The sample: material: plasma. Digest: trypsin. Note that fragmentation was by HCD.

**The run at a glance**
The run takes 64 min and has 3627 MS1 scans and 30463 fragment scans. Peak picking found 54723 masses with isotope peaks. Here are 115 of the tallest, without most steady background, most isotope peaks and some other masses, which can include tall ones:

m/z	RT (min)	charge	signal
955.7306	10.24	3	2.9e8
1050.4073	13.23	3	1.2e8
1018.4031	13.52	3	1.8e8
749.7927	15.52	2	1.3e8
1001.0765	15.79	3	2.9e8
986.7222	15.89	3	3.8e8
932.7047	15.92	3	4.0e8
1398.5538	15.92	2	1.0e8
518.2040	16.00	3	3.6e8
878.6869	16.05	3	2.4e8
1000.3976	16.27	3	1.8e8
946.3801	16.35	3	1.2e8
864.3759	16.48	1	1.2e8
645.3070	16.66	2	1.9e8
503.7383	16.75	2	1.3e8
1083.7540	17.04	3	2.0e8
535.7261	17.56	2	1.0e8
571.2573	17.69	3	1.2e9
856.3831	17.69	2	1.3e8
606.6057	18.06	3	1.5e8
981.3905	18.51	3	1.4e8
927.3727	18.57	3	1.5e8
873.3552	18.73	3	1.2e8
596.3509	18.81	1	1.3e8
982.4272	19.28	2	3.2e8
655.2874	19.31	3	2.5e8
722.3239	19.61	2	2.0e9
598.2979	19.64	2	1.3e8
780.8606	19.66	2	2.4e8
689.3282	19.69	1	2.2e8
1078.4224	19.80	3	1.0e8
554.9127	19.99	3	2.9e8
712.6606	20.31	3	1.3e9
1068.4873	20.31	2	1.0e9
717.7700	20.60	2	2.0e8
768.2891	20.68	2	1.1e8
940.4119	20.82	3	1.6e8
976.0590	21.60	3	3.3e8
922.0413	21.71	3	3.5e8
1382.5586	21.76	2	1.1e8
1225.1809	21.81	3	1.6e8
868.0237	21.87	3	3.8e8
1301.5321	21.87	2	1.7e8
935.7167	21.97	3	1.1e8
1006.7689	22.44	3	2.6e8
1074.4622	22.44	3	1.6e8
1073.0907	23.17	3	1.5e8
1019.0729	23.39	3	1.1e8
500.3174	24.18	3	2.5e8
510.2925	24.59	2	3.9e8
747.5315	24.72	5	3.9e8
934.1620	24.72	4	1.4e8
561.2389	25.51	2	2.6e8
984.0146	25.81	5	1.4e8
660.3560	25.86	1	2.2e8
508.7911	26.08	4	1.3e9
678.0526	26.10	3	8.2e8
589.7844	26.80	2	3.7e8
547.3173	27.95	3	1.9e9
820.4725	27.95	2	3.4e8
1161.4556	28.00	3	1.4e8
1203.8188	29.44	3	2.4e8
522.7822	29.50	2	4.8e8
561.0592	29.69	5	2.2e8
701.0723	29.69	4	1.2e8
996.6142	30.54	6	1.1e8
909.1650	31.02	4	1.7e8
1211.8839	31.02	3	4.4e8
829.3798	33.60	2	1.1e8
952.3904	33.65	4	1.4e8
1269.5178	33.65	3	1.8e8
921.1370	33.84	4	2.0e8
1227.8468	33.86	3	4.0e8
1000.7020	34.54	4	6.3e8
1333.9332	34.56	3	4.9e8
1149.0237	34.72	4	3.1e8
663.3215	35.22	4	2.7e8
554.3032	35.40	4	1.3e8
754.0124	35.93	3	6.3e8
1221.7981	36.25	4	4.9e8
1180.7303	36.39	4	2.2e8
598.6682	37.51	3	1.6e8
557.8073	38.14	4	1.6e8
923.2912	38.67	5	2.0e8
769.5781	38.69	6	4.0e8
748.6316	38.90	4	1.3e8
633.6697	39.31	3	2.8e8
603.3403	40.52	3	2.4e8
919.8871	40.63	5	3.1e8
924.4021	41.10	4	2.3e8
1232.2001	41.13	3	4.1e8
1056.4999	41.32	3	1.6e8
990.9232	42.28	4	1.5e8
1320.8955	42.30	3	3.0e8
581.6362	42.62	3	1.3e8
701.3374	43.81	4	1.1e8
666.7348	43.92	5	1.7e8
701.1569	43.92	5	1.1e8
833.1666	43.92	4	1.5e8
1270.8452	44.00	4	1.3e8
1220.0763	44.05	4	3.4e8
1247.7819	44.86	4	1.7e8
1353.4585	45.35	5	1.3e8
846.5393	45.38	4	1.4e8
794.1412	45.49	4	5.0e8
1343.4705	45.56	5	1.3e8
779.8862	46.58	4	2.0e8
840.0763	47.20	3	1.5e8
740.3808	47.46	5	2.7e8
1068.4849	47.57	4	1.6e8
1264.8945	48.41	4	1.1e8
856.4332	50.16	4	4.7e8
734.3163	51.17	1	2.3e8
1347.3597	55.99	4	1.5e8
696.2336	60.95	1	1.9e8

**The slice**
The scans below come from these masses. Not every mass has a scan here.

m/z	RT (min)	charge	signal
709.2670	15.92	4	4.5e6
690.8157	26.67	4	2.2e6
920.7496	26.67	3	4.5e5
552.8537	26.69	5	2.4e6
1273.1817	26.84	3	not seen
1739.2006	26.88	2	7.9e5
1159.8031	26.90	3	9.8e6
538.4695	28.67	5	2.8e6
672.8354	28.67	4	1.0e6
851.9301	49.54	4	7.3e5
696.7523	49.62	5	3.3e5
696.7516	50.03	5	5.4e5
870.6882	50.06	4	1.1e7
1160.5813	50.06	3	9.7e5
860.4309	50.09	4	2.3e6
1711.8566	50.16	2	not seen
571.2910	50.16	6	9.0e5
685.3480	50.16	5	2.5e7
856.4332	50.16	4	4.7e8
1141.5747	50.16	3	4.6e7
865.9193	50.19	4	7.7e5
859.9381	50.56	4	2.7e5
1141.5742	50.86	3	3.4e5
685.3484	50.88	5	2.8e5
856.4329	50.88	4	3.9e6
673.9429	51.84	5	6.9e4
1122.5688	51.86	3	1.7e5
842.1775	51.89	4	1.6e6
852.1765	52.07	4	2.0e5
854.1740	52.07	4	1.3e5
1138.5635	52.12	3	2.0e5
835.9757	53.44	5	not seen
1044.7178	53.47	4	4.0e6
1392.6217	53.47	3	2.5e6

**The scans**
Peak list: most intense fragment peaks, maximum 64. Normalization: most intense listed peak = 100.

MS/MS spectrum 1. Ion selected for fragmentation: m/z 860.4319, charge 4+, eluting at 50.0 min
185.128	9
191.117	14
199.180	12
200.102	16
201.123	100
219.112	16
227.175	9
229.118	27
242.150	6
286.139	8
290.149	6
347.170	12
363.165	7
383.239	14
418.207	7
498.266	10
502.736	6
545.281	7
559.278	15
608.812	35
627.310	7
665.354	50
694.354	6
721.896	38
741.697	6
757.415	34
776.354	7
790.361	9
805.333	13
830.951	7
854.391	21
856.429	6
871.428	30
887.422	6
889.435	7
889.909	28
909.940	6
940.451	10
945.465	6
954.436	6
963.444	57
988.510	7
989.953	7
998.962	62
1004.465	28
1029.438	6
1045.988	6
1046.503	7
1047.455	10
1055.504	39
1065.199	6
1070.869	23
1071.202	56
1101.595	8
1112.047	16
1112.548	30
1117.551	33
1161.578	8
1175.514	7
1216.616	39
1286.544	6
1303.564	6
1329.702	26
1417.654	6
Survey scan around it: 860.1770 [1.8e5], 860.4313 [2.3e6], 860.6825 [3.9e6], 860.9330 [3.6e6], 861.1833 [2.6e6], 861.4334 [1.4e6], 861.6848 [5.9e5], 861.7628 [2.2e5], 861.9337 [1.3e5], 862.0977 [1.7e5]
Peak labels: y3 383.239 | y4 498.266 | y5 627.310 | y7 887.422 | y8 1047.455 | y9 1175.514 | y10 1303.564 | y12^2 790.361 | y13^2 854.391 | y14^2 889.909 | y15^2 963.444 | y16^2 998.962 | y17^2 1055.504 | y18^2 1112.047 | y18^3 741.697 | y19^2 1161.578 | y27^3 1070.869 | b2 229.118 | b3 286.139 | b7 805.333 | b9 1004.465 | b9^2 502.736 | b10 1117.551 | b10^2 559.278 | b11 1216.616 | b11^2 608.812 | b12 1329.702 | b12^2 665.354 | b13^2 721.896 | b14^2 757.415 | b15^2 830.951 | y8-H2O 1029.438 | y10-NH3 1286.544 | y15-H2O^2 954.436 | y16-H2O^2 989.953 | y17-H2O^2 1046.503 | a2 201.123 | int. AL 185.128 | int. AF-CO 191.117 | int. LI-CO 199.180 | int. AQ 200.102 | int. AF 219.112 | int. LI 227.175 | int. LQ 242.150 | int. AFA 290.149 | int. FAQ 347.170 | int. AQY 363.165 | int. AFAQ 418.207 | y27^3 isotope 1071.202 | y18^2 isotope 1112.548
Possible peptides:
* DLGEENFKALVLIAFAQYLQQC(cam)P(ox)FEDHVK - 75%

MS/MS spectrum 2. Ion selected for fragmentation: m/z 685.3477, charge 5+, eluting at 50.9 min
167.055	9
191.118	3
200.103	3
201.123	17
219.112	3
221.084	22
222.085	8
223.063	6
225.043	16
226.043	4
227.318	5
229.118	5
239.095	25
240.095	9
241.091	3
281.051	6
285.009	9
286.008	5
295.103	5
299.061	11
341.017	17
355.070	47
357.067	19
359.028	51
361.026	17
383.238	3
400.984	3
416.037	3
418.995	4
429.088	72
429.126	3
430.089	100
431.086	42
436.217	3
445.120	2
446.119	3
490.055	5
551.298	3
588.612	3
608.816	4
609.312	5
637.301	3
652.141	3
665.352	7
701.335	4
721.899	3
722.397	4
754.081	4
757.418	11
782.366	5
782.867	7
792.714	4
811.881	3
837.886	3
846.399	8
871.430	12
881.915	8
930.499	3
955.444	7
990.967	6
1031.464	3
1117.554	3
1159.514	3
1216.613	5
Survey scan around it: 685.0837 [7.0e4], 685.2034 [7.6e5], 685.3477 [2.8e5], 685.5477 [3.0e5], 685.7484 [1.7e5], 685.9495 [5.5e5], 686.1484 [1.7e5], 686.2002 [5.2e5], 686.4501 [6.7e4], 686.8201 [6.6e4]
Peak labels: y3 383.238 | y7 871.430 | y7^2 436.217 | y8 1031.464 | y9 1159.514 | y12^2 782.366 | y13^2 846.399 | y14^2 881.915 | y15^2 955.444 | y15^3 637.301 | y16^2 990.967 | b2 229.118 | b10 1117.554 | b11 1216.613 | b11^2 608.816 | b12^2 665.352 | b13^2 721.899 | b14^2 757.418 | b17^2 930.499 | y13-NH3^2 837.886 | a2 201.123 | b13^2 isotope 722.397 | y12^2 isotope 782.867
Possible peptides:
* DLGEENFKALVLIAFAQYLQQC(cam)PFEDHVK - 90%

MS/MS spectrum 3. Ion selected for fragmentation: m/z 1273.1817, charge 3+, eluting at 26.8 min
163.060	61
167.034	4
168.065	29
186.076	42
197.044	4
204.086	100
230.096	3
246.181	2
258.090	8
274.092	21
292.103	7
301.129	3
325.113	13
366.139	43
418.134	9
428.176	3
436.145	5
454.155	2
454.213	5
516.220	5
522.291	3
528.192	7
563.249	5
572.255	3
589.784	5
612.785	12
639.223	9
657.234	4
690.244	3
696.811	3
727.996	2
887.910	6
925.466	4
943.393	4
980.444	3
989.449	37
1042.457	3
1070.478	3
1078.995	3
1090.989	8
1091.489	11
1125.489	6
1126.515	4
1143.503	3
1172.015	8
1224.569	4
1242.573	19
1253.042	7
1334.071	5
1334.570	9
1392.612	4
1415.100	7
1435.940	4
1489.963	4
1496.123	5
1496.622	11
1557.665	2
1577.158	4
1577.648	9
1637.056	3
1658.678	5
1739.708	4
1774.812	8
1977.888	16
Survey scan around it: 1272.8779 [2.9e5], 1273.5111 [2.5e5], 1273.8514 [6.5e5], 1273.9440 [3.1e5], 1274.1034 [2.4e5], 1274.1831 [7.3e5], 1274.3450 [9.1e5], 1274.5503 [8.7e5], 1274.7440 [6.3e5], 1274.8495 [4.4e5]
Peak labels: y2 246.181 | y4 522.291 | y8 925.466 | y10 1126.515 | b11 1125.489 | ox HexNAc-2H2O 168.065 | ox HexNAc-H2O 186.076 | ox HexNAc 204.086 | ox NeuAc-H2O 274.092 | ox NeuAc 292.103 | ox HexHexNAc 366.139 | ox Hex2HexNAc 528.192 | ox HexHexNAcNeuAc 657.234 | Y0^2 887.910 | Y1^2 989.449 | Y2^2 1090.989 | Y3^2 1172.015 | Y4^2 1253.042 | Y5^2 1334.071 | Y0 1774.812 | Y1 1977.888 | Y2^2 isotope 1091.489 | Y5^2 isotope 1334.570
Possible peptides:
* FSDGLESN(HexNAc4Hex4NeuAc2)SSTQFEVK - 90%

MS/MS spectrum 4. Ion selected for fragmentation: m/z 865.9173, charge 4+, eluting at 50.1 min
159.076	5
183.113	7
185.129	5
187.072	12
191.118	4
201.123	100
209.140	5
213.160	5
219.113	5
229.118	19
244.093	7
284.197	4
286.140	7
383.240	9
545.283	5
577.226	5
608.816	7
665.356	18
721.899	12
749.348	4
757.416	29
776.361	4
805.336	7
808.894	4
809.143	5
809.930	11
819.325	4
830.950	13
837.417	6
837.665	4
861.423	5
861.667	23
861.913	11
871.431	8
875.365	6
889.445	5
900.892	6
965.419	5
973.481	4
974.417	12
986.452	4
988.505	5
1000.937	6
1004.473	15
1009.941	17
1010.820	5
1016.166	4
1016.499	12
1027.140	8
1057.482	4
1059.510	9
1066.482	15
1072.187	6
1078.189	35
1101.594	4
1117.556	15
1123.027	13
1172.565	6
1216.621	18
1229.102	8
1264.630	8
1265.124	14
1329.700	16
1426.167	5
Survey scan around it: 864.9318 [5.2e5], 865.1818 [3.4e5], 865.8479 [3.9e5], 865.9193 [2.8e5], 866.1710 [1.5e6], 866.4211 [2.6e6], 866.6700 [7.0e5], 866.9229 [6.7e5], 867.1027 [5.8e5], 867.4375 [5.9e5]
Peak labels: y3 383.240 | y14^2 900.892 | y15^2 974.417 | y16^2 1009.941 | y17^2 1066.482 | y18^2 1123.027 | y19^2 1172.565 | y20^2 1229.102 | y21^2 1264.630 | y25^3 1016.166 | y27^3 1078.189 | y27^4 808.894 | b2 229.118 | b3 286.140 | b7 805.336 | b9 1004.473 | b10 1117.556 | b11 1216.621 | b11^2 608.816 | b12 1329.700 | b12^2 665.356 | b13^2 721.899 | b14^2 757.416 | b15^2 830.950 | y15-H2O^2 965.419 | y16-H2O^2 1000.937 | y17-H2O^2 1057.482 | b9-H2O 986.452 | a2 201.123 | prec-H2O^4 861.423 | prec-NH3^4 861.667 | int. GE-CO 159.076 | int. AL 185.129 | int. GE 187.072 | int. AF-CO 191.118 | int. LV 213.160 | int. AF 219.113 | int. EN 244.093 | int. ALV 284.197 | y27^4 isotope 809.143 | prec-NH3^4 isotope 861.913 | y25^3 isotope 1016.499 | y21^2 isotope 1265.124
Possible peptides:
* DLGEENFKALVLIAFAQYLQQC(cam)PFEDHVK and a calcium ion in place of two protons (+37.947 Da), position not fixed by the fragments - 40%

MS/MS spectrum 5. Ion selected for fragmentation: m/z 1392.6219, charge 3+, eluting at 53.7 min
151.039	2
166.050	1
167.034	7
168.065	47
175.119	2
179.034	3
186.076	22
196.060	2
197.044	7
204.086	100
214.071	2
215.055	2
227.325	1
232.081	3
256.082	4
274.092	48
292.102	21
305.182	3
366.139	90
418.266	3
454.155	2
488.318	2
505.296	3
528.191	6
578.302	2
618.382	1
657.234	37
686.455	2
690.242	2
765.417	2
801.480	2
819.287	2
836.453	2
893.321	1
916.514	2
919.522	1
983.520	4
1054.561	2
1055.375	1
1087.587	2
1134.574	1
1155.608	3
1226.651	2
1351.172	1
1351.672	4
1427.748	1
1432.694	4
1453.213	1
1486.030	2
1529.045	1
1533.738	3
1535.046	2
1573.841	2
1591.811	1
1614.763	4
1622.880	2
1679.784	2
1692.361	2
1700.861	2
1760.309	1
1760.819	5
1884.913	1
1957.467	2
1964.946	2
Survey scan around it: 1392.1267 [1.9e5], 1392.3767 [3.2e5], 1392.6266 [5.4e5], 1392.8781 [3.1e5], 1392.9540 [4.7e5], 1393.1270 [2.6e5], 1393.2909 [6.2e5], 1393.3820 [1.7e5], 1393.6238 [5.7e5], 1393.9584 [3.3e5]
Peak labels: y1 175.119 | y4 488.318 | y6 686.455 | y7 801.480 | y8 916.514 | y14 1573.841 | ox HexNAc-2H2O 168.065 | ox HexNAc-H2O 186.076 | ox HexNAc 204.086 | ox NeuAc-H2O 274.092 | ox NeuAc 292.102 | ox HexHexNAc 366.139 | ox Hex2HexNAc 528.191 | ox HexHexNAcNeuAc 657.234 | Y1^2 1087.587 | Y4^2 1351.172 | Y4^2 isotope 1351.672
Possible peptides:
* AVN(HexNAc4Hex5NeuAc2)ITSENLIDDVVSLIR - 90%

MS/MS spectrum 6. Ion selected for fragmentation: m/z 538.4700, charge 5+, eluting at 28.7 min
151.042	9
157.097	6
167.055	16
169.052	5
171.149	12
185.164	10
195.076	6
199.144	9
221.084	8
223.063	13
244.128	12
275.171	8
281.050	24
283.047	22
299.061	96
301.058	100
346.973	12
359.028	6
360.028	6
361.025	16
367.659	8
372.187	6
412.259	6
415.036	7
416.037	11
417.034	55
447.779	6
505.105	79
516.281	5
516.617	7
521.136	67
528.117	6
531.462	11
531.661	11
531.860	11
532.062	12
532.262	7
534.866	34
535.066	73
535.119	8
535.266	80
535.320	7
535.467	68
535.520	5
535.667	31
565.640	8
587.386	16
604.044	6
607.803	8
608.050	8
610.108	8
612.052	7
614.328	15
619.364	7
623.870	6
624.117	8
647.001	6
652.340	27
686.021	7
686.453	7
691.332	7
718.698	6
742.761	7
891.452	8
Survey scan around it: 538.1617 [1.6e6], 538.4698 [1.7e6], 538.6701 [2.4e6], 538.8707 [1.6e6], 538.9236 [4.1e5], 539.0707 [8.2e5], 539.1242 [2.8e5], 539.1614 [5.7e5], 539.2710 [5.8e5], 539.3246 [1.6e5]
Peak labels: y3 275.171 | y6 587.386 | y7 686.453 | y8^2 412.259 | y9^2 447.779 | y15^3 516.281 | y17^3 614.328 | y18^3 652.340 | y19^3 686.021 | b3 244.128 | b4 372.187 | prec-H2O^5 534.866 | prec-NH3^5 535.066 | y15^3 isotope 516.617 | prec-NH3^5 isotope 535.266 | prec-NH3^5 2nd isotope 535.467 | prec-NH3^5 3rd isotope 535.667
Possible peptides:
* SGVQM(ox)NTNFFHESGLEAHVALKAGK - 90%

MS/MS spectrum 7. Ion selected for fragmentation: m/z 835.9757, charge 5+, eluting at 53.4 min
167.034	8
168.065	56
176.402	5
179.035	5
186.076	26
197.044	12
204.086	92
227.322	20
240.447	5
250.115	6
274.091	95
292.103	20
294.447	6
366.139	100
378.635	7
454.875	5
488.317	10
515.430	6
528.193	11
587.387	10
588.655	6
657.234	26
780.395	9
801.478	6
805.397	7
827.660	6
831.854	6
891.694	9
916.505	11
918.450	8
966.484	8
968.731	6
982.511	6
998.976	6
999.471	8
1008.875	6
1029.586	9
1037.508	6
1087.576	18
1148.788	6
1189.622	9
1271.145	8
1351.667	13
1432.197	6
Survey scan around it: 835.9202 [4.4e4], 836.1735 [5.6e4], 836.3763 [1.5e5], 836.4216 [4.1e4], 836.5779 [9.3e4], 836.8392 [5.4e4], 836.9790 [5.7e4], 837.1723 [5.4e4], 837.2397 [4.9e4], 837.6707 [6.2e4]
Peak labels: y4 488.317 | y5 587.387 | y7 801.478 | y8 916.505 | y9 1029.586 | ox HexNAc-2H2O 168.065 | ox HexNAc-H2O 186.076 | ox HexNAc 204.086 | ox NeuAc-H2O 274.091 | ox NeuAc 292.103 | ox HexHexNAc 366.139 | ox Hex2HexNAc 528.193 | ox HexHexNAcNeuAc 657.234 | Y1^2 1087.576 | Y5^2 1432.197
Possible peptides:
* AVN(HexNAc4Hex5NeuAc2)ITSENLIDDVVSLIR - 90%

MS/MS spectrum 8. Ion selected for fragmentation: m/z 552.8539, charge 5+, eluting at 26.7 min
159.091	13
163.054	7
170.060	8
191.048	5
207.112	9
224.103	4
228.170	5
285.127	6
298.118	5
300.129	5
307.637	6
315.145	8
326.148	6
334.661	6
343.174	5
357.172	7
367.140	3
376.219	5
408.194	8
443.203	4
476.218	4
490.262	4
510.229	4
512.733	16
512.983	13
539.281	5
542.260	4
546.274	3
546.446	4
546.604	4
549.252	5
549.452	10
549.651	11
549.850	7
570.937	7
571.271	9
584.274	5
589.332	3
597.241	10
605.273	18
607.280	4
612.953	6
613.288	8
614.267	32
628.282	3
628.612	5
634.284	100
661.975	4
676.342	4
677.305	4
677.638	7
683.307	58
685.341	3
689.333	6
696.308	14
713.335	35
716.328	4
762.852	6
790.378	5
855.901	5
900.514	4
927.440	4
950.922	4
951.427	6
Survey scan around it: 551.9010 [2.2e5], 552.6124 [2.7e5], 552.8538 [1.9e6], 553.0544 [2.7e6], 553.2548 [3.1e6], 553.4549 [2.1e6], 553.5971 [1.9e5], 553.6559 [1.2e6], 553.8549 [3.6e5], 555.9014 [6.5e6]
Peak labels: y3 376.219 | y4 539.281 | y5 676.342 | y6 790.378 | y7 927.440 | y11^2 689.333 | y12^2 762.852 | y14^2 855.901 | y14^3 570.937 | y15^3 605.273 | y16^2 950.922 | y16^3 634.284 | y17^3 683.307 | y18^3 716.328 | b2 315.145 | b3 443.203 | b5 614.267 | b6 713.335 | b2-NH3 298.118 | b5-NH3 597.241 | b6-NH3 696.308 | a6 685.341 | prec-H2O^5 549.252 | prec-NH3^5 549.452 | int. SC-CO 163.054 | int. SC 191.048 | int. QGN 300.129 | imm(W) 159.091 | prec-NH3^5 isotope 549.651 | prec-NH3^5 2nd isotope 549.850 | y14^3 isotope 571.271 | y16^2 isotope 951.427
Possible peptides:
* WQQGNVFSCSVM(ox)HEALHNHYTQK - 99%

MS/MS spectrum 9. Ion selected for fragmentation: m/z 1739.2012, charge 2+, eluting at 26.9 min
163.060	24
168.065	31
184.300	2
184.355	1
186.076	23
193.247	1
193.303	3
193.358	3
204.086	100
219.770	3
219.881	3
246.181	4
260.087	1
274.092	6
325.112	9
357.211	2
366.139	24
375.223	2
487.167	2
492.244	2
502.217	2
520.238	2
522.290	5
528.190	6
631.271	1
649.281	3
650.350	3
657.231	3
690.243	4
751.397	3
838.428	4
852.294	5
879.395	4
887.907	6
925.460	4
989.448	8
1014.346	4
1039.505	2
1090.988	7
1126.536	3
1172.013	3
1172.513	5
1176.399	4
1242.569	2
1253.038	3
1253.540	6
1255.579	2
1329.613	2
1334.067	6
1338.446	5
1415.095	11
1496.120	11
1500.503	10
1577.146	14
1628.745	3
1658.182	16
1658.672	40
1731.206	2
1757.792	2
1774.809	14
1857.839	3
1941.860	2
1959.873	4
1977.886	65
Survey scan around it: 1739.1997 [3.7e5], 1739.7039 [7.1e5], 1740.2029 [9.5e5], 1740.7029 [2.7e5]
Peak labels: y2 246.181 | y3 375.223 | y4 522.290 | y5 650.350 | y6 751.397 | y7 838.428 | y8 925.460 | y9 1039.505 | y10 1126.536 | y11 1255.579 | b5 520.238 | b6 649.281 | y3-H2O 357.211 | b6-H2O 631.271 | a5 492.244 | ox HexNAc-2H2O 168.065 | ox HexNAc-H2O 186.076 | ox HexNAc 204.086 | ox HexHexNAc 366.139 | ox Hex2HexNAc 528.190 | Y0^2 887.907 | Y1^2 989.448 | Y2^2 1090.988 | Y3^2 1172.013 | Y4^2 1253.038 | Y5^2 1334.067 | Y0 1774.809 | Y1 1977.886 | int. SDG 260.087 | Y3^2 isotope 1172.513 | Y4^2 isotope 1253.540
Possible peptides:
* FSDGLESNSSTQFEVK, glycosylated (about 1703 Da of glycan, composition uncertain) - 90%

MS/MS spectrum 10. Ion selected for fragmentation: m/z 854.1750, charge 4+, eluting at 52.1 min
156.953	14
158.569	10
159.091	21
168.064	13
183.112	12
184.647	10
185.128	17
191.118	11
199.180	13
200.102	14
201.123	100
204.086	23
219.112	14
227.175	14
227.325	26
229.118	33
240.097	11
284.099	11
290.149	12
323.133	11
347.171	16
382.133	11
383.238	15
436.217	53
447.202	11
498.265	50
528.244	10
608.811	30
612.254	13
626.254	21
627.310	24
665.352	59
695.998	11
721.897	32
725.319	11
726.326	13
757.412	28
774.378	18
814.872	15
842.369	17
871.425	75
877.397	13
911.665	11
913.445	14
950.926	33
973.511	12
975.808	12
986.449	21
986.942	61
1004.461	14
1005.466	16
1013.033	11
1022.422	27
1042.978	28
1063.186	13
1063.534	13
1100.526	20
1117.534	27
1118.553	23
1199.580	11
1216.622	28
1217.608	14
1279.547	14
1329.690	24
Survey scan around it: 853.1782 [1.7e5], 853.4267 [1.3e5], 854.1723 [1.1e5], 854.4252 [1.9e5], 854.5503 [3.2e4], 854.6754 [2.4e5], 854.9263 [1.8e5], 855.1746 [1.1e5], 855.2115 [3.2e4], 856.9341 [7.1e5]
Against scan 2, the neutral mass is about 9.03 Da lighter. Recurring here: that scan's b11, b11^2, b12^2, b13^2, b14^2, y3, y7 and y7^2. Moved by the same mass, divided by the ion's charge: that scan's y8 to 1022.422, y14^2 to 877.397, y15^2 to 950.926, y16^2 to 986.449.
Peak labels: y3 383.238 | y4 498.265 | y5 627.310 | y6 774.378 | y7 871.425 | y7^2 436.217 | y8 1022.422 | y14^2 877.397 | y15^2 950.926 | y16^2 986.449 | y17^2 1042.978 | b2 229.118 | b9 1004.461 | b10 1117.534 | b11 1216.622 | b11^2 608.811 | b12 1329.690 | b12^2 665.352 | b13^2 721.897 | b14^2 757.412 | b10-NH3 1100.526 | b11-NH3 1199.580 | a2 201.123 | int. AL 185.128 | int. AF-CO 191.118 | int. LI-CO 199.180 | int. AQ 200.102 | int. AF 219.112 | int. LI 227.175 | int. AFA 290.149 | int. FAQ 347.171 | int. EDH 382.133 | int. PFEDH 626.254 | int. PFEDHV 725.319 | b9 isotope 1005.466
Possible peptides:
* DLGEENFKALVLIAFAQYLQQC(triox)PFEDHVK - 90%

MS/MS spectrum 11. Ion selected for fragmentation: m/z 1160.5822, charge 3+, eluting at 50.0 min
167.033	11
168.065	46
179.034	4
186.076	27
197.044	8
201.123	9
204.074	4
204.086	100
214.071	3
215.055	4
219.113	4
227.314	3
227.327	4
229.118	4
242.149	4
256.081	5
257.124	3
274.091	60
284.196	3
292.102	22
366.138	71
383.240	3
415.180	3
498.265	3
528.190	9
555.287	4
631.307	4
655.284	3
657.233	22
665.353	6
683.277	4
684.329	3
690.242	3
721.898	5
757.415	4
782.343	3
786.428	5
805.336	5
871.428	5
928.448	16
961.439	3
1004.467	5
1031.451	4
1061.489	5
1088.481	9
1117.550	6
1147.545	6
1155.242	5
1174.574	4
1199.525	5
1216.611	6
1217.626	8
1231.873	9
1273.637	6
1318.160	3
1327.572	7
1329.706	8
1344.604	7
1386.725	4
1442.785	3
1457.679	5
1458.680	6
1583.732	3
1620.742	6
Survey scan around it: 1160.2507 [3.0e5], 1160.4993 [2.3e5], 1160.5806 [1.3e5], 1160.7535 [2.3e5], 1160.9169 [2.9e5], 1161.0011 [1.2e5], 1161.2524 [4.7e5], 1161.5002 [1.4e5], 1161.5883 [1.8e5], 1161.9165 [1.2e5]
Peak labels: y3 383.240 | y4 498.265 | y5 684.329 | y7 928.448 | y8 1088.481 | y10 1344.604 | y11 1457.679 | y12 1620.742 | b2 229.118 | b4 415.180 | b7 805.336 | b9 1004.467 | b10 1117.550 | b11 1216.611 | b12 1329.706 | b12^2 665.353 | b13 1442.785 | b13^2 721.898 | b14^2 757.415 | y10-NH3 1327.572 | a2 201.123 | int. ALV 284.196 | int. PFE(cam)DH 683.277 | int. PFE(cam)DHV 782.343 | y11 isotope 1458.680
Possible peptides:
* DLGEENFKALVLIAFAQYLQQC(cam)PFE(cam)DHVK - 40%
* DLGEENFKALVLIAFAQYLQQC(cam)PFED(cam)HVK - 25%
* DLGEENFKALVLIAFAQYLQQC(cam)PFEDH(cam)VK - 10%
The fragments leave the site open.

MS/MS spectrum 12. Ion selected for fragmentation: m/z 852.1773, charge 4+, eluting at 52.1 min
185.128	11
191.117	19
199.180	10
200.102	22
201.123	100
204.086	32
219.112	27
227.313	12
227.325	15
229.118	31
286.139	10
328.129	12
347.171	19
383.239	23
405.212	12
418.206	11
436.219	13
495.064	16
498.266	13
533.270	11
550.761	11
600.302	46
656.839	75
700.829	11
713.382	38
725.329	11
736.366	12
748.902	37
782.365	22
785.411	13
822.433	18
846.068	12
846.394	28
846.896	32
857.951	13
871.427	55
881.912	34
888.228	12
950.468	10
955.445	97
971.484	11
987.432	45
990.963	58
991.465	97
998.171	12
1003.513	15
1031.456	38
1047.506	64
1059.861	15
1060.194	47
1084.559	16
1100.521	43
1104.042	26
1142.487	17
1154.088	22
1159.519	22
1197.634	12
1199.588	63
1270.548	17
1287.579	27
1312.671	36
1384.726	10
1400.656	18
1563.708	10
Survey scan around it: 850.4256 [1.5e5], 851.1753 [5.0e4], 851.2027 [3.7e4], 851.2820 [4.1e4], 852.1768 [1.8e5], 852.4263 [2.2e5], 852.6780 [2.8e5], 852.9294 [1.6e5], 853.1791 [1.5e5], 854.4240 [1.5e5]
Against scan 2, the neutral mass is about 17.02 Da lighter. Recurring here: scan 2's y7^2, y8, y9, y12^2, y13^2, y14^2, y15^2 and y16^2. Shifted by that mass, divided by the ion's charge: that scan's b10 to 1100.521, b11 to 1199.588, b11^2 to 600.302, b12^2 to 656.839, b13^2 to 713.382.
Peak labels: y3 383.239 | y4 498.266 | y7 871.427 | y7^2 436.219 | y8 1031.456 | y9 1159.519 | y10 1287.579 | y11 1400.656 | y11^2 700.829 | y12 1563.708 | y12^2 782.365 | y13^2 846.394 | y14^2 881.912 | y15^2 955.445 | y16^2 990.963 | y17^2 1047.506 | y18^2 1104.042 | y18^3 736.366 | y27^3 1059.861 | b2 229.118 | b3 286.139 | b9 987.432 | b10 1100.521 | b10^2 550.761 | b11 1199.588 | b11^2 600.302 | b12 1312.671 | b12^2 656.839 | b13^2 713.382 | b14^2 748.902 | b15^2 822.433 | b16^2 857.951 | b18^2 1003.513 | y9-NH3 1142.487 | y10-NH3 1270.548 | a2 201.123 | int. AL 185.128 | int. AF-CO 191.117 | int. AQ 200.102 | int. AF 219.112 | int. FAQ 347.171 | int. QYL 405.212 | int. AFAQ 418.206 | int. QYLQ 533.270 | y13^2 isotope 846.896 | y16^2 isotope 991.465 | y27^3 isotope 1060.194
Possible peptides:
* DLGEEN(-nh3)FKALVLIAFAQYLQQC(cam)PFEDHVK - 70%

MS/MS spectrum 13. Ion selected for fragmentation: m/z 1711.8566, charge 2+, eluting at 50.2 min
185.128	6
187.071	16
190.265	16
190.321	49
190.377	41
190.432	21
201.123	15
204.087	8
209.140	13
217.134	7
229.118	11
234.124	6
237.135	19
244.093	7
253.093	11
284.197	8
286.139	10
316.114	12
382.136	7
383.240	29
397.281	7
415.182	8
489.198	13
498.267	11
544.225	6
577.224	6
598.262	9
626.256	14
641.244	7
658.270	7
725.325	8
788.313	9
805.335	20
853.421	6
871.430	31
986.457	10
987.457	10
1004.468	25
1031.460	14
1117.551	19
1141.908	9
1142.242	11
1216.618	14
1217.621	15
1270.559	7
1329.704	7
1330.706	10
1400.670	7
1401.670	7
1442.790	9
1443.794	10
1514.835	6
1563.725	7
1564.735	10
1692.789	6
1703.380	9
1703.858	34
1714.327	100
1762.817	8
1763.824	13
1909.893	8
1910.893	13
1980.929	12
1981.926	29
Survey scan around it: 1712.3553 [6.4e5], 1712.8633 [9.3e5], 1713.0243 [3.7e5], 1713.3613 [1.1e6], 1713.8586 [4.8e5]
Same neutral mass as scan 2, at another charge. Recurring here: that scan's b2, b10, b11, y3, y7 and y8.
Peak labels: y3 383.240 | y4 498.267 | y7 871.430 | y8 1031.460 | y11 1400.670 | y12 1563.725 | y14 1762.817 | y15 1909.893 | y16 1980.929 | b2 229.118 | b3 286.139 | b4 415.182 | b5 544.225 | b6 658.270 | b7 805.335 | b9 1004.468 | b10 1117.551 | b11 1216.618 | b12 1329.704 | b13 1442.790 | y7-H2O 853.421 | y10-NH3 1270.559 | b6-NH3 641.244 | b7-NH3 788.313 | b9-H2O 986.457 | a2 201.123 | int. ALV 284.197 | int. GEE 316.114 | int. EDH 382.136 | int. ALVL 397.281 | int. PFED 489.198 | int. PFEDH 626.256 | int. PFEDHV 725.325 | b9-H2O isotope 987.457 | b11 isotope 1217.621 | b12 isotope 1330.706 | y11 isotope 1401.670 | b13 isotope 1443.794 | y12 isotope 1564.735 | y14 isotope 1763.824 | y15 isotope 1910.893
Possible peptides:
* DLGEENFKALVLIAFAQYLQQC(cam)PFEDHVK - 99%

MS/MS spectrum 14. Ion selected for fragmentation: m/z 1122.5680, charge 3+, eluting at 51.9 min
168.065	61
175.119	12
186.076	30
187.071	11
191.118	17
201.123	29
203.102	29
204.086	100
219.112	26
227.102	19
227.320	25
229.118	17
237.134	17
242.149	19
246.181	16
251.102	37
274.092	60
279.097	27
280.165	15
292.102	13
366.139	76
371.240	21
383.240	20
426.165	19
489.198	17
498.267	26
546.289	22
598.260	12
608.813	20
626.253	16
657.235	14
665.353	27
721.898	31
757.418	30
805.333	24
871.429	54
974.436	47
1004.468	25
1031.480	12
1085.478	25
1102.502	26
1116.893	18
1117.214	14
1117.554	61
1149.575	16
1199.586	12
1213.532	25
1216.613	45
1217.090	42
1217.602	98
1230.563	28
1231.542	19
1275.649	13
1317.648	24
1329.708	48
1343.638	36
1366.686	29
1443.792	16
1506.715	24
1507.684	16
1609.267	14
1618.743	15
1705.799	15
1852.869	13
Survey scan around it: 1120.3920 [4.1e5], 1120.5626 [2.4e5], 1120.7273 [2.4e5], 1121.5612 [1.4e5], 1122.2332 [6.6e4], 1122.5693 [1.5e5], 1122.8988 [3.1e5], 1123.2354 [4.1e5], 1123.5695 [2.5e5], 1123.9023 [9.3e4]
Compared with scan 13, the neutral mass is about 57.02 Da lighter. The peaks in common include that scan's b7, b9, b10, b11, b12, y3, y4 and y7. Moved by the same mass: scan 13's y8 to 974.436, y11 to 1343.638, y12 to 1506.715, y14 to 1705.799, y15 to 1852.869.
Peak labels: y2 246.181 | y3 383.240 | y4 498.267 | y7 871.429 | y8 974.436 | y9 1102.502 | y10 1230.563 | y11 1343.638 | y12 1506.715 | y14 1705.799 | y15 1852.869 | b2 229.118 | b7 805.333 | b9 1004.468 | b10 1117.554 | b11 1216.613 | b11^2 608.813 | b12 1329.708 | b12^2 665.353 | b13^2 721.898 | b14^2 757.418 | y9-NH3 1085.478 | y10-NH3 1213.532 | b11-NH3 1199.586 | a2 201.123 | prec-NH3^3 1116.893 | int. GE 187.071 | int. AF-CO 191.118 | int. AF 219.112 | int. HV 237.134 | int. LQ 242.149 | int. PFED 489.198 | int. PFEDH 626.253
Possible peptides:
* DLGEENFKALVLIAFAQYLQQCPFEDHVK - 99%

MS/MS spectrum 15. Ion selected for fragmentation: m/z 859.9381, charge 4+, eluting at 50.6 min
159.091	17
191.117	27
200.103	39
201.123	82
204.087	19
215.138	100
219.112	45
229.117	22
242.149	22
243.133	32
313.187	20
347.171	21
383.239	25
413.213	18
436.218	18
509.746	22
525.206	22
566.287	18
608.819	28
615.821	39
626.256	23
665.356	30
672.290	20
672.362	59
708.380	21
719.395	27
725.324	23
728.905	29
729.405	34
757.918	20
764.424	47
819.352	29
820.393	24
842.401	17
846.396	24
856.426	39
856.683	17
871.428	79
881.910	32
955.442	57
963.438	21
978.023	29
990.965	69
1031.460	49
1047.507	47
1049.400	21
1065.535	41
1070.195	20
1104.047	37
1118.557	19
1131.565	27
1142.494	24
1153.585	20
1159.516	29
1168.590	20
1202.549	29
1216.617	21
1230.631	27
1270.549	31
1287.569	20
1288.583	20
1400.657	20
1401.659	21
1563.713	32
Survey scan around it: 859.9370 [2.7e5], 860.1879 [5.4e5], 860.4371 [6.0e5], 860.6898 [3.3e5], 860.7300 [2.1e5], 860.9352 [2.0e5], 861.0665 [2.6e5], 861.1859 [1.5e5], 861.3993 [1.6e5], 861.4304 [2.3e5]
Peak labels: none
Possible peptides: unassigned

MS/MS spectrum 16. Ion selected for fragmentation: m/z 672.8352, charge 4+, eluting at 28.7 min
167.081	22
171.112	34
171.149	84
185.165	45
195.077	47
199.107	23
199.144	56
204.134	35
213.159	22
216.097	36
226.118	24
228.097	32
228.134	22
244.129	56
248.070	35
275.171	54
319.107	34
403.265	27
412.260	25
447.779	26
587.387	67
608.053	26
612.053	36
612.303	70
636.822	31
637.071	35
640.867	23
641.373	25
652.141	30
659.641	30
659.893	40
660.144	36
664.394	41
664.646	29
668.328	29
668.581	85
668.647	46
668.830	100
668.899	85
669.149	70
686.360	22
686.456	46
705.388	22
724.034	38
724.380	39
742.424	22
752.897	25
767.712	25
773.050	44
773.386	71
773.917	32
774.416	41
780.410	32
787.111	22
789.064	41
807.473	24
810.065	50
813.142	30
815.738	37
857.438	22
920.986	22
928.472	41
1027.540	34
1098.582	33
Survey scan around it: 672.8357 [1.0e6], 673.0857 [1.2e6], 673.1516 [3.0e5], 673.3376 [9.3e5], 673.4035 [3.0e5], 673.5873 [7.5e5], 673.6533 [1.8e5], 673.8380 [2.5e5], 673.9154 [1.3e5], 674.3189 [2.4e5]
The same neutral mass as scan 6, at another charge and at about the same time. Shared peaks include that scan's b3, y3, y6, y7, y8^2 and y9^2.
Peak labels: y2 204.134 | y3 275.171 | y4 403.265 | y6 587.387 | y7 686.456 | y8^2 412.260 | y9^2 447.779 | y13^2 640.867 | y14^2 705.388 | y15^2 773.917 | y17^2 920.986 | y20^3 724.034 | y21^3 773.050 | y22^3 815.738 | y22^4 612.053 | y23^4 636.822 | b3 244.129 | b3-H2O 226.118 | prec-H2O^4 668.328 | prec-NH3^4 668.581 | y22^4 isotope 612.303 | y23^4 isotope 637.071 | y13^2 isotope 641.373 | prec-NH3^4 isotope 668.830 | y21^3 isotope 773.386 | y15^2 isotope 774.416
Possible peptides:
* SGVQM(ox)NTNFFHESGLEAHVALKAGK - 99%

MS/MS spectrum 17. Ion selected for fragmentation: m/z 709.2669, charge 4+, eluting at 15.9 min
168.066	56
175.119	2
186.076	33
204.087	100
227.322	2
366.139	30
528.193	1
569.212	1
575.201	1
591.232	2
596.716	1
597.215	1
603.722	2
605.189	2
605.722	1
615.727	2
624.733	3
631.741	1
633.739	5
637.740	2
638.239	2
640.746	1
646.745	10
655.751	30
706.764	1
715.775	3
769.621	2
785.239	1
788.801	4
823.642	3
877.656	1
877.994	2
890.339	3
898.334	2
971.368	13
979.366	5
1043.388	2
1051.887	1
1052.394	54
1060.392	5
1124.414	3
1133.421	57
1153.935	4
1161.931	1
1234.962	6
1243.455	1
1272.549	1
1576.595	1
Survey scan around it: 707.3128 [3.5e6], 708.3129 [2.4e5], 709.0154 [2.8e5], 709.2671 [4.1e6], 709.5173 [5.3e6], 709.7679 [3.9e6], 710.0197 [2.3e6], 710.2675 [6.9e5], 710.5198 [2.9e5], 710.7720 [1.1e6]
Peak labels: none
Possible peptides: no confident match

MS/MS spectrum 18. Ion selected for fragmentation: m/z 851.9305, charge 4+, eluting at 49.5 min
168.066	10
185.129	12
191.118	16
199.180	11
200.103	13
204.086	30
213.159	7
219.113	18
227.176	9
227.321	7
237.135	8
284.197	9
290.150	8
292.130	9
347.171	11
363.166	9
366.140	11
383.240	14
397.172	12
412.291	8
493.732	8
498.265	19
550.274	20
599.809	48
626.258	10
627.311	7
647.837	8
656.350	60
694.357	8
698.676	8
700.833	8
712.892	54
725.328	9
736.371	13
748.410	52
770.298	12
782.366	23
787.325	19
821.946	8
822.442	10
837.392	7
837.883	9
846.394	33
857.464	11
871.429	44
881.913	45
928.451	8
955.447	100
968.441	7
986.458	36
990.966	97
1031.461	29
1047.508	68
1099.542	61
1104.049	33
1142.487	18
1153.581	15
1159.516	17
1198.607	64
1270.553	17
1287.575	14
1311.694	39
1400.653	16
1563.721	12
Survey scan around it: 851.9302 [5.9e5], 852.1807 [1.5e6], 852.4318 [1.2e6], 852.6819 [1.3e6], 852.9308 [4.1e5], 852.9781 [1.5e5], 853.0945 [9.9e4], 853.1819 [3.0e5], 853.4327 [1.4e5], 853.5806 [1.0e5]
Relative to scan 13, the neutral mass is about 18.01 Da lighter. The peaks in common include scan 13's y3, y4, y7, y8, y11 and y12. Moved by the same mass: scan 13's b4 to 397.172, b7 to 787.325, b9 to 986.458, b10 to 1099.542, b11 to 1198.607.
Peak labels: y3 383.240 | y4 498.265 | y5 627.311 | y7 871.429 | y8 1031.461 | y9 1159.516 | y10 1287.575 | y11 1400.653 | y11^2 700.833 | y12 1563.721 | y12^2 782.366 | y13^2 846.394 | y14^2 881.913 | y15^2 955.447 | y16^2 990.966 | y17^2 1047.508 | y17^3 698.676 | y18^2 1104.049 | y18^3 736.371 | y19^2 1153.581 | b4 397.172 | b7 787.325 | b9 986.458 | b9^2 493.732 | b10 1099.542 | b10^2 550.274 | b11 1198.607 | b11^2 599.809 | b12 1311.694 | b12^2 656.350 | b13^2 712.892 | b14^2 748.410 | b15^2 821.946 | b16^2 857.464 | y9-NH3 1142.487 | y10-NH3 1270.553 | y13-H2O^2 837.392 | y13-NH3^2 837.883 | b7-NH3 770.298 | b9-H2O 968.441 | b12-NH3^2 647.837 | int. AL 185.129 | int. AF-CO 191.118 | int. LI-CO 199.180 | int. AQ 200.103 | int. LV 213.159 | int. AF 219.113 | int. LI 227.176 | int. HV 237.135 | int. ALV 284.197 | int. AFA 290.150 | int. QY 292.130 | int. FAQ 347.171 | int. AQY 363.166 | int. KALV 412.291 | int. PFEDH 626.258 | int. PFEDHV 725.328 | b15^2 isotope 822.442
Possible peptides:
* D(-h2o)LGEENFKALVLIAFAQYLQQC(cam)PFEDHVK - 55%
* DLGE(-h2o)ENFKALVLIAFAQYLQQC(cam)PFEDHVK - 20%
* DLGEE(-h2o)NFKALVLIAFAQYLQQC(cam)PFEDHVK - 10%
The fragments leave the site open.

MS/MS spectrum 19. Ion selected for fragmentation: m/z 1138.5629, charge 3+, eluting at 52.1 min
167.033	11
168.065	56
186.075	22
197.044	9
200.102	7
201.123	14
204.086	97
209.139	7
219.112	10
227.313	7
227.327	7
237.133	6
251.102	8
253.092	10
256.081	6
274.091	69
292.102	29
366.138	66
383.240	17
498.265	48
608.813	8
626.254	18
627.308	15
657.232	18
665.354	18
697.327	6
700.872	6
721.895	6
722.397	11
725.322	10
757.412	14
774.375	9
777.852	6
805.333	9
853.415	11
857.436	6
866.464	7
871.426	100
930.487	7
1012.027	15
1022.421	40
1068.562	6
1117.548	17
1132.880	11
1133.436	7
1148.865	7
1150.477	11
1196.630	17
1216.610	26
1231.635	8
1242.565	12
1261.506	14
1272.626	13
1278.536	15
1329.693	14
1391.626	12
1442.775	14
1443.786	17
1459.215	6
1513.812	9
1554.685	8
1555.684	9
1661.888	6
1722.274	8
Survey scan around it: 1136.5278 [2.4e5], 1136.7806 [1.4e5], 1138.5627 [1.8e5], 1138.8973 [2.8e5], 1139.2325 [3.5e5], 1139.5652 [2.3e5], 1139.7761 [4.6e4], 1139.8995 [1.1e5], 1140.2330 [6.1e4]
Same neutral mass as scan 10, at another charge and at about the same time. Recurring here: scan 10's b13^2, b14^2, y3, y4, y5, y6, y7 and y8.
Peak labels: y3 383.240 | y4 498.265 | y5 627.308 | y6 774.375 | y7 871.426 | y8 1022.421 | y9 1150.477 | y10 1278.536 | y11 1391.626 | y12 1554.685 | y12^2 777.852 | b7 805.333 | b10 1117.548 | b11 1216.610 | b11^2 608.813 | b12 1329.693 | b12^2 665.354 | b13 1442.775 | b13^2 721.895 | b14 1513.812 | b14^2 757.412 | b16^2 866.464 | b17^2 930.487 | b18^2 1012.027 | b19^2 1068.562 | b21^2 1196.630 | y7-H2O 853.415 | y10-NH3 1261.506 | a2 201.123 | prec-NH3^3 1132.880 | int. AQ 200.102 | int. HV-CO 209.139 | int. AF 219.112 | int. HV 237.133 | int. DH 253.092 | int. PFEDH 626.254 | int. PFEDHV 725.322 | b13^2 isotope 722.397 | b13 isotope 1443.786 | y12 isotope 1555.684
Possible peptides:
* DLGEENFKALVLIAFAQYLQQC(triox)PFEDHVK - 90%

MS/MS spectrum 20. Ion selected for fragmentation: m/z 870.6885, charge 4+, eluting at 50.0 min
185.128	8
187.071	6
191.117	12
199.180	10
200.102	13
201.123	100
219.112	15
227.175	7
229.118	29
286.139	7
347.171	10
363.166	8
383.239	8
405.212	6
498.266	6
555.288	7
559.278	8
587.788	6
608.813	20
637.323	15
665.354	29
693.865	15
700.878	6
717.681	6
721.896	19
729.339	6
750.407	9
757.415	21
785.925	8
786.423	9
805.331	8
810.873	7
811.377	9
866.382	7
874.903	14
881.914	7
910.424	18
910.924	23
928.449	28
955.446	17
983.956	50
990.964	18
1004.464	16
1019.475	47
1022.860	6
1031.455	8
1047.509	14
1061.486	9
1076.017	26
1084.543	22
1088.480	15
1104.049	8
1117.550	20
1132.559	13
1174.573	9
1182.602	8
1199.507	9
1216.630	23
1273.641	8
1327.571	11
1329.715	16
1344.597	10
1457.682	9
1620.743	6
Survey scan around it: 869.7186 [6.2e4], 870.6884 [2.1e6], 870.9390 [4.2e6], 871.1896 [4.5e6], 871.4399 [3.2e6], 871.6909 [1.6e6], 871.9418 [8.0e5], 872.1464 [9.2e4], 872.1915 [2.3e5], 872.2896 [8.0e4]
Peak labels: y3 383.239 | y4 498.266 | y7 928.449 | y8 1088.480 | y10 1344.597 | y11 1457.682 | y11^2 729.339 | y12 1620.743 | y12^2 810.873 | y13^2 874.903 | y14^2 910.424 | y15^2 983.956 | y16^2 1019.475 | y17^2 1076.017 | y17^3 717.681 | y18^2 1132.559 | y27^3 1084.543 | b2 229.118 | b3 286.139 | b7 805.331 | b9 1004.464 | b10 1117.550 | b10^2 559.278 | b11^2 608.813 | b12^2 665.354 | b13^2 721.896 | b14^2 757.415 | y9-NH3 1199.507 | y10-NH3 1327.571 | a2 201.123 | int. AL 185.128 | int. GE 187.071 | int. AF-CO 191.117 | int. LI-CO 199.180 | int. AQ 200.102 | int. AF 219.112 | int. LI 227.175 | int. FAQ 347.171 | int. AQY 363.166 | int. QYL 405.212 | y12^2 isotope 811.377 | y14^2 isotope 910.924
Possible peptides:
* DLGEENFKALVLIAFAQYLQQC(cam)PFE(cam)DHVK - 40%
* DLGEENFKALVLIAFAQYLQQC(cam)PFED(cam)HVK - 20%
* DLGEENFKALVLIAFAQYLQQC(cam)PFEDH(cam)VK - 10%
The fragments leave the site open.

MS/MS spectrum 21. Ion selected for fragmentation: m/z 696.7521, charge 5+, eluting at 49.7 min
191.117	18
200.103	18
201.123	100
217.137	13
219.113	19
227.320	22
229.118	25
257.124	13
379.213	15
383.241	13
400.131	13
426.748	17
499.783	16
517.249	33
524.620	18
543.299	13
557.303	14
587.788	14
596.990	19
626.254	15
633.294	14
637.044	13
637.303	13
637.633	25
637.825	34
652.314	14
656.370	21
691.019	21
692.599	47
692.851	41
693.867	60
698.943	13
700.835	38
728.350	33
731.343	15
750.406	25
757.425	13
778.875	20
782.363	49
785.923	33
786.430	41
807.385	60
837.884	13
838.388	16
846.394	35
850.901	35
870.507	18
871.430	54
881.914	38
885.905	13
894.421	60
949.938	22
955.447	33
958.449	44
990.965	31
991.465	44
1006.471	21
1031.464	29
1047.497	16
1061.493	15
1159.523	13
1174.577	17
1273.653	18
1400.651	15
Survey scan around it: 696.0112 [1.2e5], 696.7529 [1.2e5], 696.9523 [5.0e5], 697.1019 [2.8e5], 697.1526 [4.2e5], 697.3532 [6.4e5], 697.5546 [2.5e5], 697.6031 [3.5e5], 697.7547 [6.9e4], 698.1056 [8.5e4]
Peak labels: y3 383.241 | y7 871.430 | y8 1031.464 | y9 1159.523 | y11 1400.651 | y11^2 700.835 | y12^2 782.363 | y13^2 846.394 | y14^2 881.914 | y15^2 955.447 | y15^3 637.303 | y16^2 990.965 | y17^2 1047.497 | b2 229.118 | b9 1061.493 | b10 1174.577 | b10^2 587.788 | b11 1273.653 | b12^2 693.867 | b13^2 750.406 | b14^2 785.923 | y13-NH3^2 837.884 | a2 201.123 | int. AF-CO 191.117 | int. AQ 200.103 | int. AF 219.113 | int. QQ 257.124 | int. PFEDH 626.254 | y15^3 isotope 637.633 | b14^2 isotope 786.430 | y13-NH3^2 isotope 838.388 | y16^2 isotope 991.465
Possible peptides:
* DLGEENFK(cam)ALVLIAFAQYLQQC(cam)PFEDHVK - 45%
* DLGE(cam)ENFKALVLIAFAQYLQQC(cam)PFEDHVK - 15%
* DLGEE(cam)NFKALVLIAFAQYLQQC(cam)PFEDHVK - 15%
The fragments leave the site open.

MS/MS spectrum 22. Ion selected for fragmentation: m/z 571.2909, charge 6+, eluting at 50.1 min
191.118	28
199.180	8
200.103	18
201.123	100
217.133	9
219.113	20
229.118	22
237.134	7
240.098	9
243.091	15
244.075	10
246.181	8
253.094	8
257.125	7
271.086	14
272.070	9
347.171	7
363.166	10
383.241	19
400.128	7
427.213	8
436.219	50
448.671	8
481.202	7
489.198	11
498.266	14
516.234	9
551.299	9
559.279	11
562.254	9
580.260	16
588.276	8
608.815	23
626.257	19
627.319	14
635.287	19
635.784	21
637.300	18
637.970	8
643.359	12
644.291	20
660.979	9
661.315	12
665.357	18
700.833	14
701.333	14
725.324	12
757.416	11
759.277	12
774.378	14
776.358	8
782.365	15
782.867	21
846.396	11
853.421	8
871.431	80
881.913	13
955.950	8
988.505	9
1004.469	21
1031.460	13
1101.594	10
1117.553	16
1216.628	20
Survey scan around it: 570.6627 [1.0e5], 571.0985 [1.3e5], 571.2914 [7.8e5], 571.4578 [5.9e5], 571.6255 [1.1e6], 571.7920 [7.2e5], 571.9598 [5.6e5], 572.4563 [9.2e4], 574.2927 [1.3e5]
Same neutral mass as scan 2, at another charge. Shared peaks include that scan's y3, y7, y7^2, y8, y12^2, y13^2, y14^2 and y15^3.
Peak labels: y2 246.181 | y3 383.241 | y4 498.266 | y6 774.378 | y7 871.431 | y7^2 436.219 | y8 1031.460 | y8^2 516.234 | y9^2 580.260 | y10^2 644.291 | y11^2 700.833 | y12^2 782.365 | y13^2 846.396 | y14^2 881.913 | y14^3 588.276 | y15^3 637.300 | y16^3 660.979 | b2 229.118 | b9 1004.469 | b10 1117.553 | b10^2 559.279 | b11 1216.628 | b11^2 608.815 | b12^2 665.357 | b14^2 757.416 | y7-H2O 853.421 | y7-H2O^2 427.213 | y10-H2O^2 635.287 | y10-NH3^2 635.784 | a2 201.123 | int. AF-CO 191.118 | int. AQ 200.103 | int. AF 219.113 | int. HV 237.134 | int. DH 253.094 | int. QQ 257.125 | int. FAQ 347.171 | int. AQY 363.166 | int. EDHV 481.202 | int. PFED 489.198 | int. PFEDH 626.257 | int. PFEDHV 725.324 | y16^3 isotope 661.315 | y11^2 isotope 701.333 | y12^2 isotope 782.867
Possible peptides:
* DLGEENFKALVLIAFAQYLQQC(cam)PFEDHVK - 99%

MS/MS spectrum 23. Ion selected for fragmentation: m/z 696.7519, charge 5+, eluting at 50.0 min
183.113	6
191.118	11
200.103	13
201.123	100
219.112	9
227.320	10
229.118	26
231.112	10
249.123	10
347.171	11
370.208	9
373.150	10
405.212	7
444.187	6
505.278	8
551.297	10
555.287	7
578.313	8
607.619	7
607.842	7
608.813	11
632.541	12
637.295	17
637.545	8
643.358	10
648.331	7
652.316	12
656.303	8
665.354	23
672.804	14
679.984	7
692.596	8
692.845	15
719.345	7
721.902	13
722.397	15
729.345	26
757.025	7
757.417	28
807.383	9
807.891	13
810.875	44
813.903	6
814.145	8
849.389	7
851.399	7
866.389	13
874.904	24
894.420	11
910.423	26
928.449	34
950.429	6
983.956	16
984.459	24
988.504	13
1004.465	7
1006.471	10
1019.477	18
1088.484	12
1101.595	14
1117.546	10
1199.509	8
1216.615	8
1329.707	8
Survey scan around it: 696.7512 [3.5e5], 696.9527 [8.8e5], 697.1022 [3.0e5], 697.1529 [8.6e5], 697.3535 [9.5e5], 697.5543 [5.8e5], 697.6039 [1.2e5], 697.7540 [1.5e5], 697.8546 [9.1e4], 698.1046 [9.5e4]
Relative to scan 2, this peptide measures about 57.02 Da heavier. The peaks in common include that scan's b2, b10, b11, b11^2, b12^2, b13^2 and b14^2. Shifted by that mass, divided by the ion's charge: scan 2's y7 to 928.449, y8 to 1088.484, y12^2 to 810.875, y13^2 to 874.904, y14^2 to 910.423.
Peak labels: y4 555.287 | y7 928.449 | y8 1088.484 | y10^2 672.804 | y11^2 729.345 | y12^2 810.875 | y13^2 874.904 | y14^2 910.423 | y15^2 983.956 | y15^3 656.303 | y16^2 1019.477 | y16^3 679.984 | b2 229.118 | b9 1004.465 | b10 1117.546 | b11 1216.615 | b11^2 608.813 | b12 1329.707 | b12^2 665.354 | b13^2 721.902 | b14^2 757.417 | y9-NH3 1199.509 | y13-NH3^2 866.389 | a2 201.123 | int. AF-CO 191.118 | int. AQ 200.103 | int. AF 219.112 | int. FAQ 347.171 | int. LQQ 370.208 | int. QYL 405.212 | b13^2 isotope 722.397 | y15^2 isotope 984.459
Possible peptides:
* DLGEENFKALVLIAFAQYLQQC(cam)PFEDH(cam)VK - 55%
* DLGEENFKALVLIAFAQYLQQC(cam)PFED(cam)HVK - 10%
* DLGEENFKALVLIAFAQYLQQC(cam)PFEDHVK(cam) - 5%
The fragments leave the site open.

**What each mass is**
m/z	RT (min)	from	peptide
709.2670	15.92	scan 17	unlabelled
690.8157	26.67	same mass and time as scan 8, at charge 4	WQQGNVFSCSVM(ox)HEALHNHYTQK
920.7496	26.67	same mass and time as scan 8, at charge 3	WQQGNVFSCSVM(ox)HEALHNHYTQK
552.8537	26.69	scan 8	WQQGNVFSCSVM(ox)HEALHNHYTQK
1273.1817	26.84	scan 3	FSDGLESN(HexNAc4Hex4NeuAc2)SSTQFEVK
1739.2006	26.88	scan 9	FSDGLESNSSTQFEVK, glycosylated (about 1703 Da of glycan, composition uncertain)
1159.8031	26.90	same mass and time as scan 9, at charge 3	FSDGLESNSSTQFEVK plus an N-glycan near 1703 Da; its composition is open
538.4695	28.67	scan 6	SGVQM(ox)NTNFFHESGLEAHVALKAGK
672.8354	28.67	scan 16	SGVQM(ox)NTNFFHESGLEAHVALKAGK
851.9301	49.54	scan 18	D(-h2o)LGEENFKALVLIAFAQYLQQC(cam)PFEDHVK (site uncertain)
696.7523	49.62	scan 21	DLGEENFK(cam)ALVLIAFAQYLQQC(cam)PFEDHVK (only a guess)
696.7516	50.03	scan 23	DLGEENFKALVLIAFAQYLQQC(cam)PFEDH(cam)VK (uncertain)
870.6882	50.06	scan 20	DLGEENFKALVLIAFAQYLQQC(cam)PFE(cam)DHVK (only a guess)
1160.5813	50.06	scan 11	DLGEENFKALVLIAFAQYLQQC(cam)PFE(cam)DHVK (only a guess)
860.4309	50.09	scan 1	DLGEENFKALVLIAFAQYLQQC(cam)P(ox)FEDHVK (uncertain)
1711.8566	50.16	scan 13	DLGEENFKALVLIAFAQYLQQC(cam)PFEDHVK
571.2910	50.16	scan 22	DLGEENFKALVLIAFAQYLQQC(cam)PFEDHVK
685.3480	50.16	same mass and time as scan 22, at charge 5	DLGEENFKALVLIAFAQYLQQC(cam)PFEDHVK
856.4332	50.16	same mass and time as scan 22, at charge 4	DLGEENFKALVLIAFAQYLQQC(cam)PFEDHVK
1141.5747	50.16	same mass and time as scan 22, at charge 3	DLGEENFKALVLIAFAQYLQQC(cam)PFEDHVK
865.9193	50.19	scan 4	DLGEENFKALVLIAFAQYLQQC(cam)PFEDHVK with a calcium ion in place of two protons (+37.947 Da); the site is not settled (only a guess)
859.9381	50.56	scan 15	unlabelled
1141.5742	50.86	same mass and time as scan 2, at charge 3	DLGEENFKALVLIAFAQYLQQC(cam)PFEDHVK
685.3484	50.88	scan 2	DLGEENFKALVLIAFAQYLQQC(cam)PFEDHVK
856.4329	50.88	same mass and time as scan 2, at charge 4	DLGEENFKALVLIAFAQYLQQC(cam)PFEDHVK
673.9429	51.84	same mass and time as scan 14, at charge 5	DLGEENFKALVLIAFAQYLQQCPFEDHVK
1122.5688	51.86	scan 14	DLGEENFKALVLIAFAQYLQQCPFEDHVK
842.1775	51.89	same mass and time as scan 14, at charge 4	DLGEENFKALVLIAFAQYLQQCPFEDHVK
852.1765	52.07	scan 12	DLGEEN(-nh3)FKALVLIAFAQYLQQC(cam)PFEDHVK (uncertain)
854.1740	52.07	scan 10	DLGEENFKALVLIAFAQYLQQC(triox)PFEDHVK
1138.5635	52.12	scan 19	DLGEENFKALVLIAFAQYLQQC(triox)PFEDHVK
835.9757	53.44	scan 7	AVN(HexNAc4Hex5NeuAc2)ITSENLIDDVVSLIR
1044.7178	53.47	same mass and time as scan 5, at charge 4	AVN(HexNAc4Hex5NeuAc2)ITSENLIDDVVSLIR
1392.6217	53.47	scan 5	AVN(HexNAc4Hex5NeuAc2)ITSENLIDDVVSLIR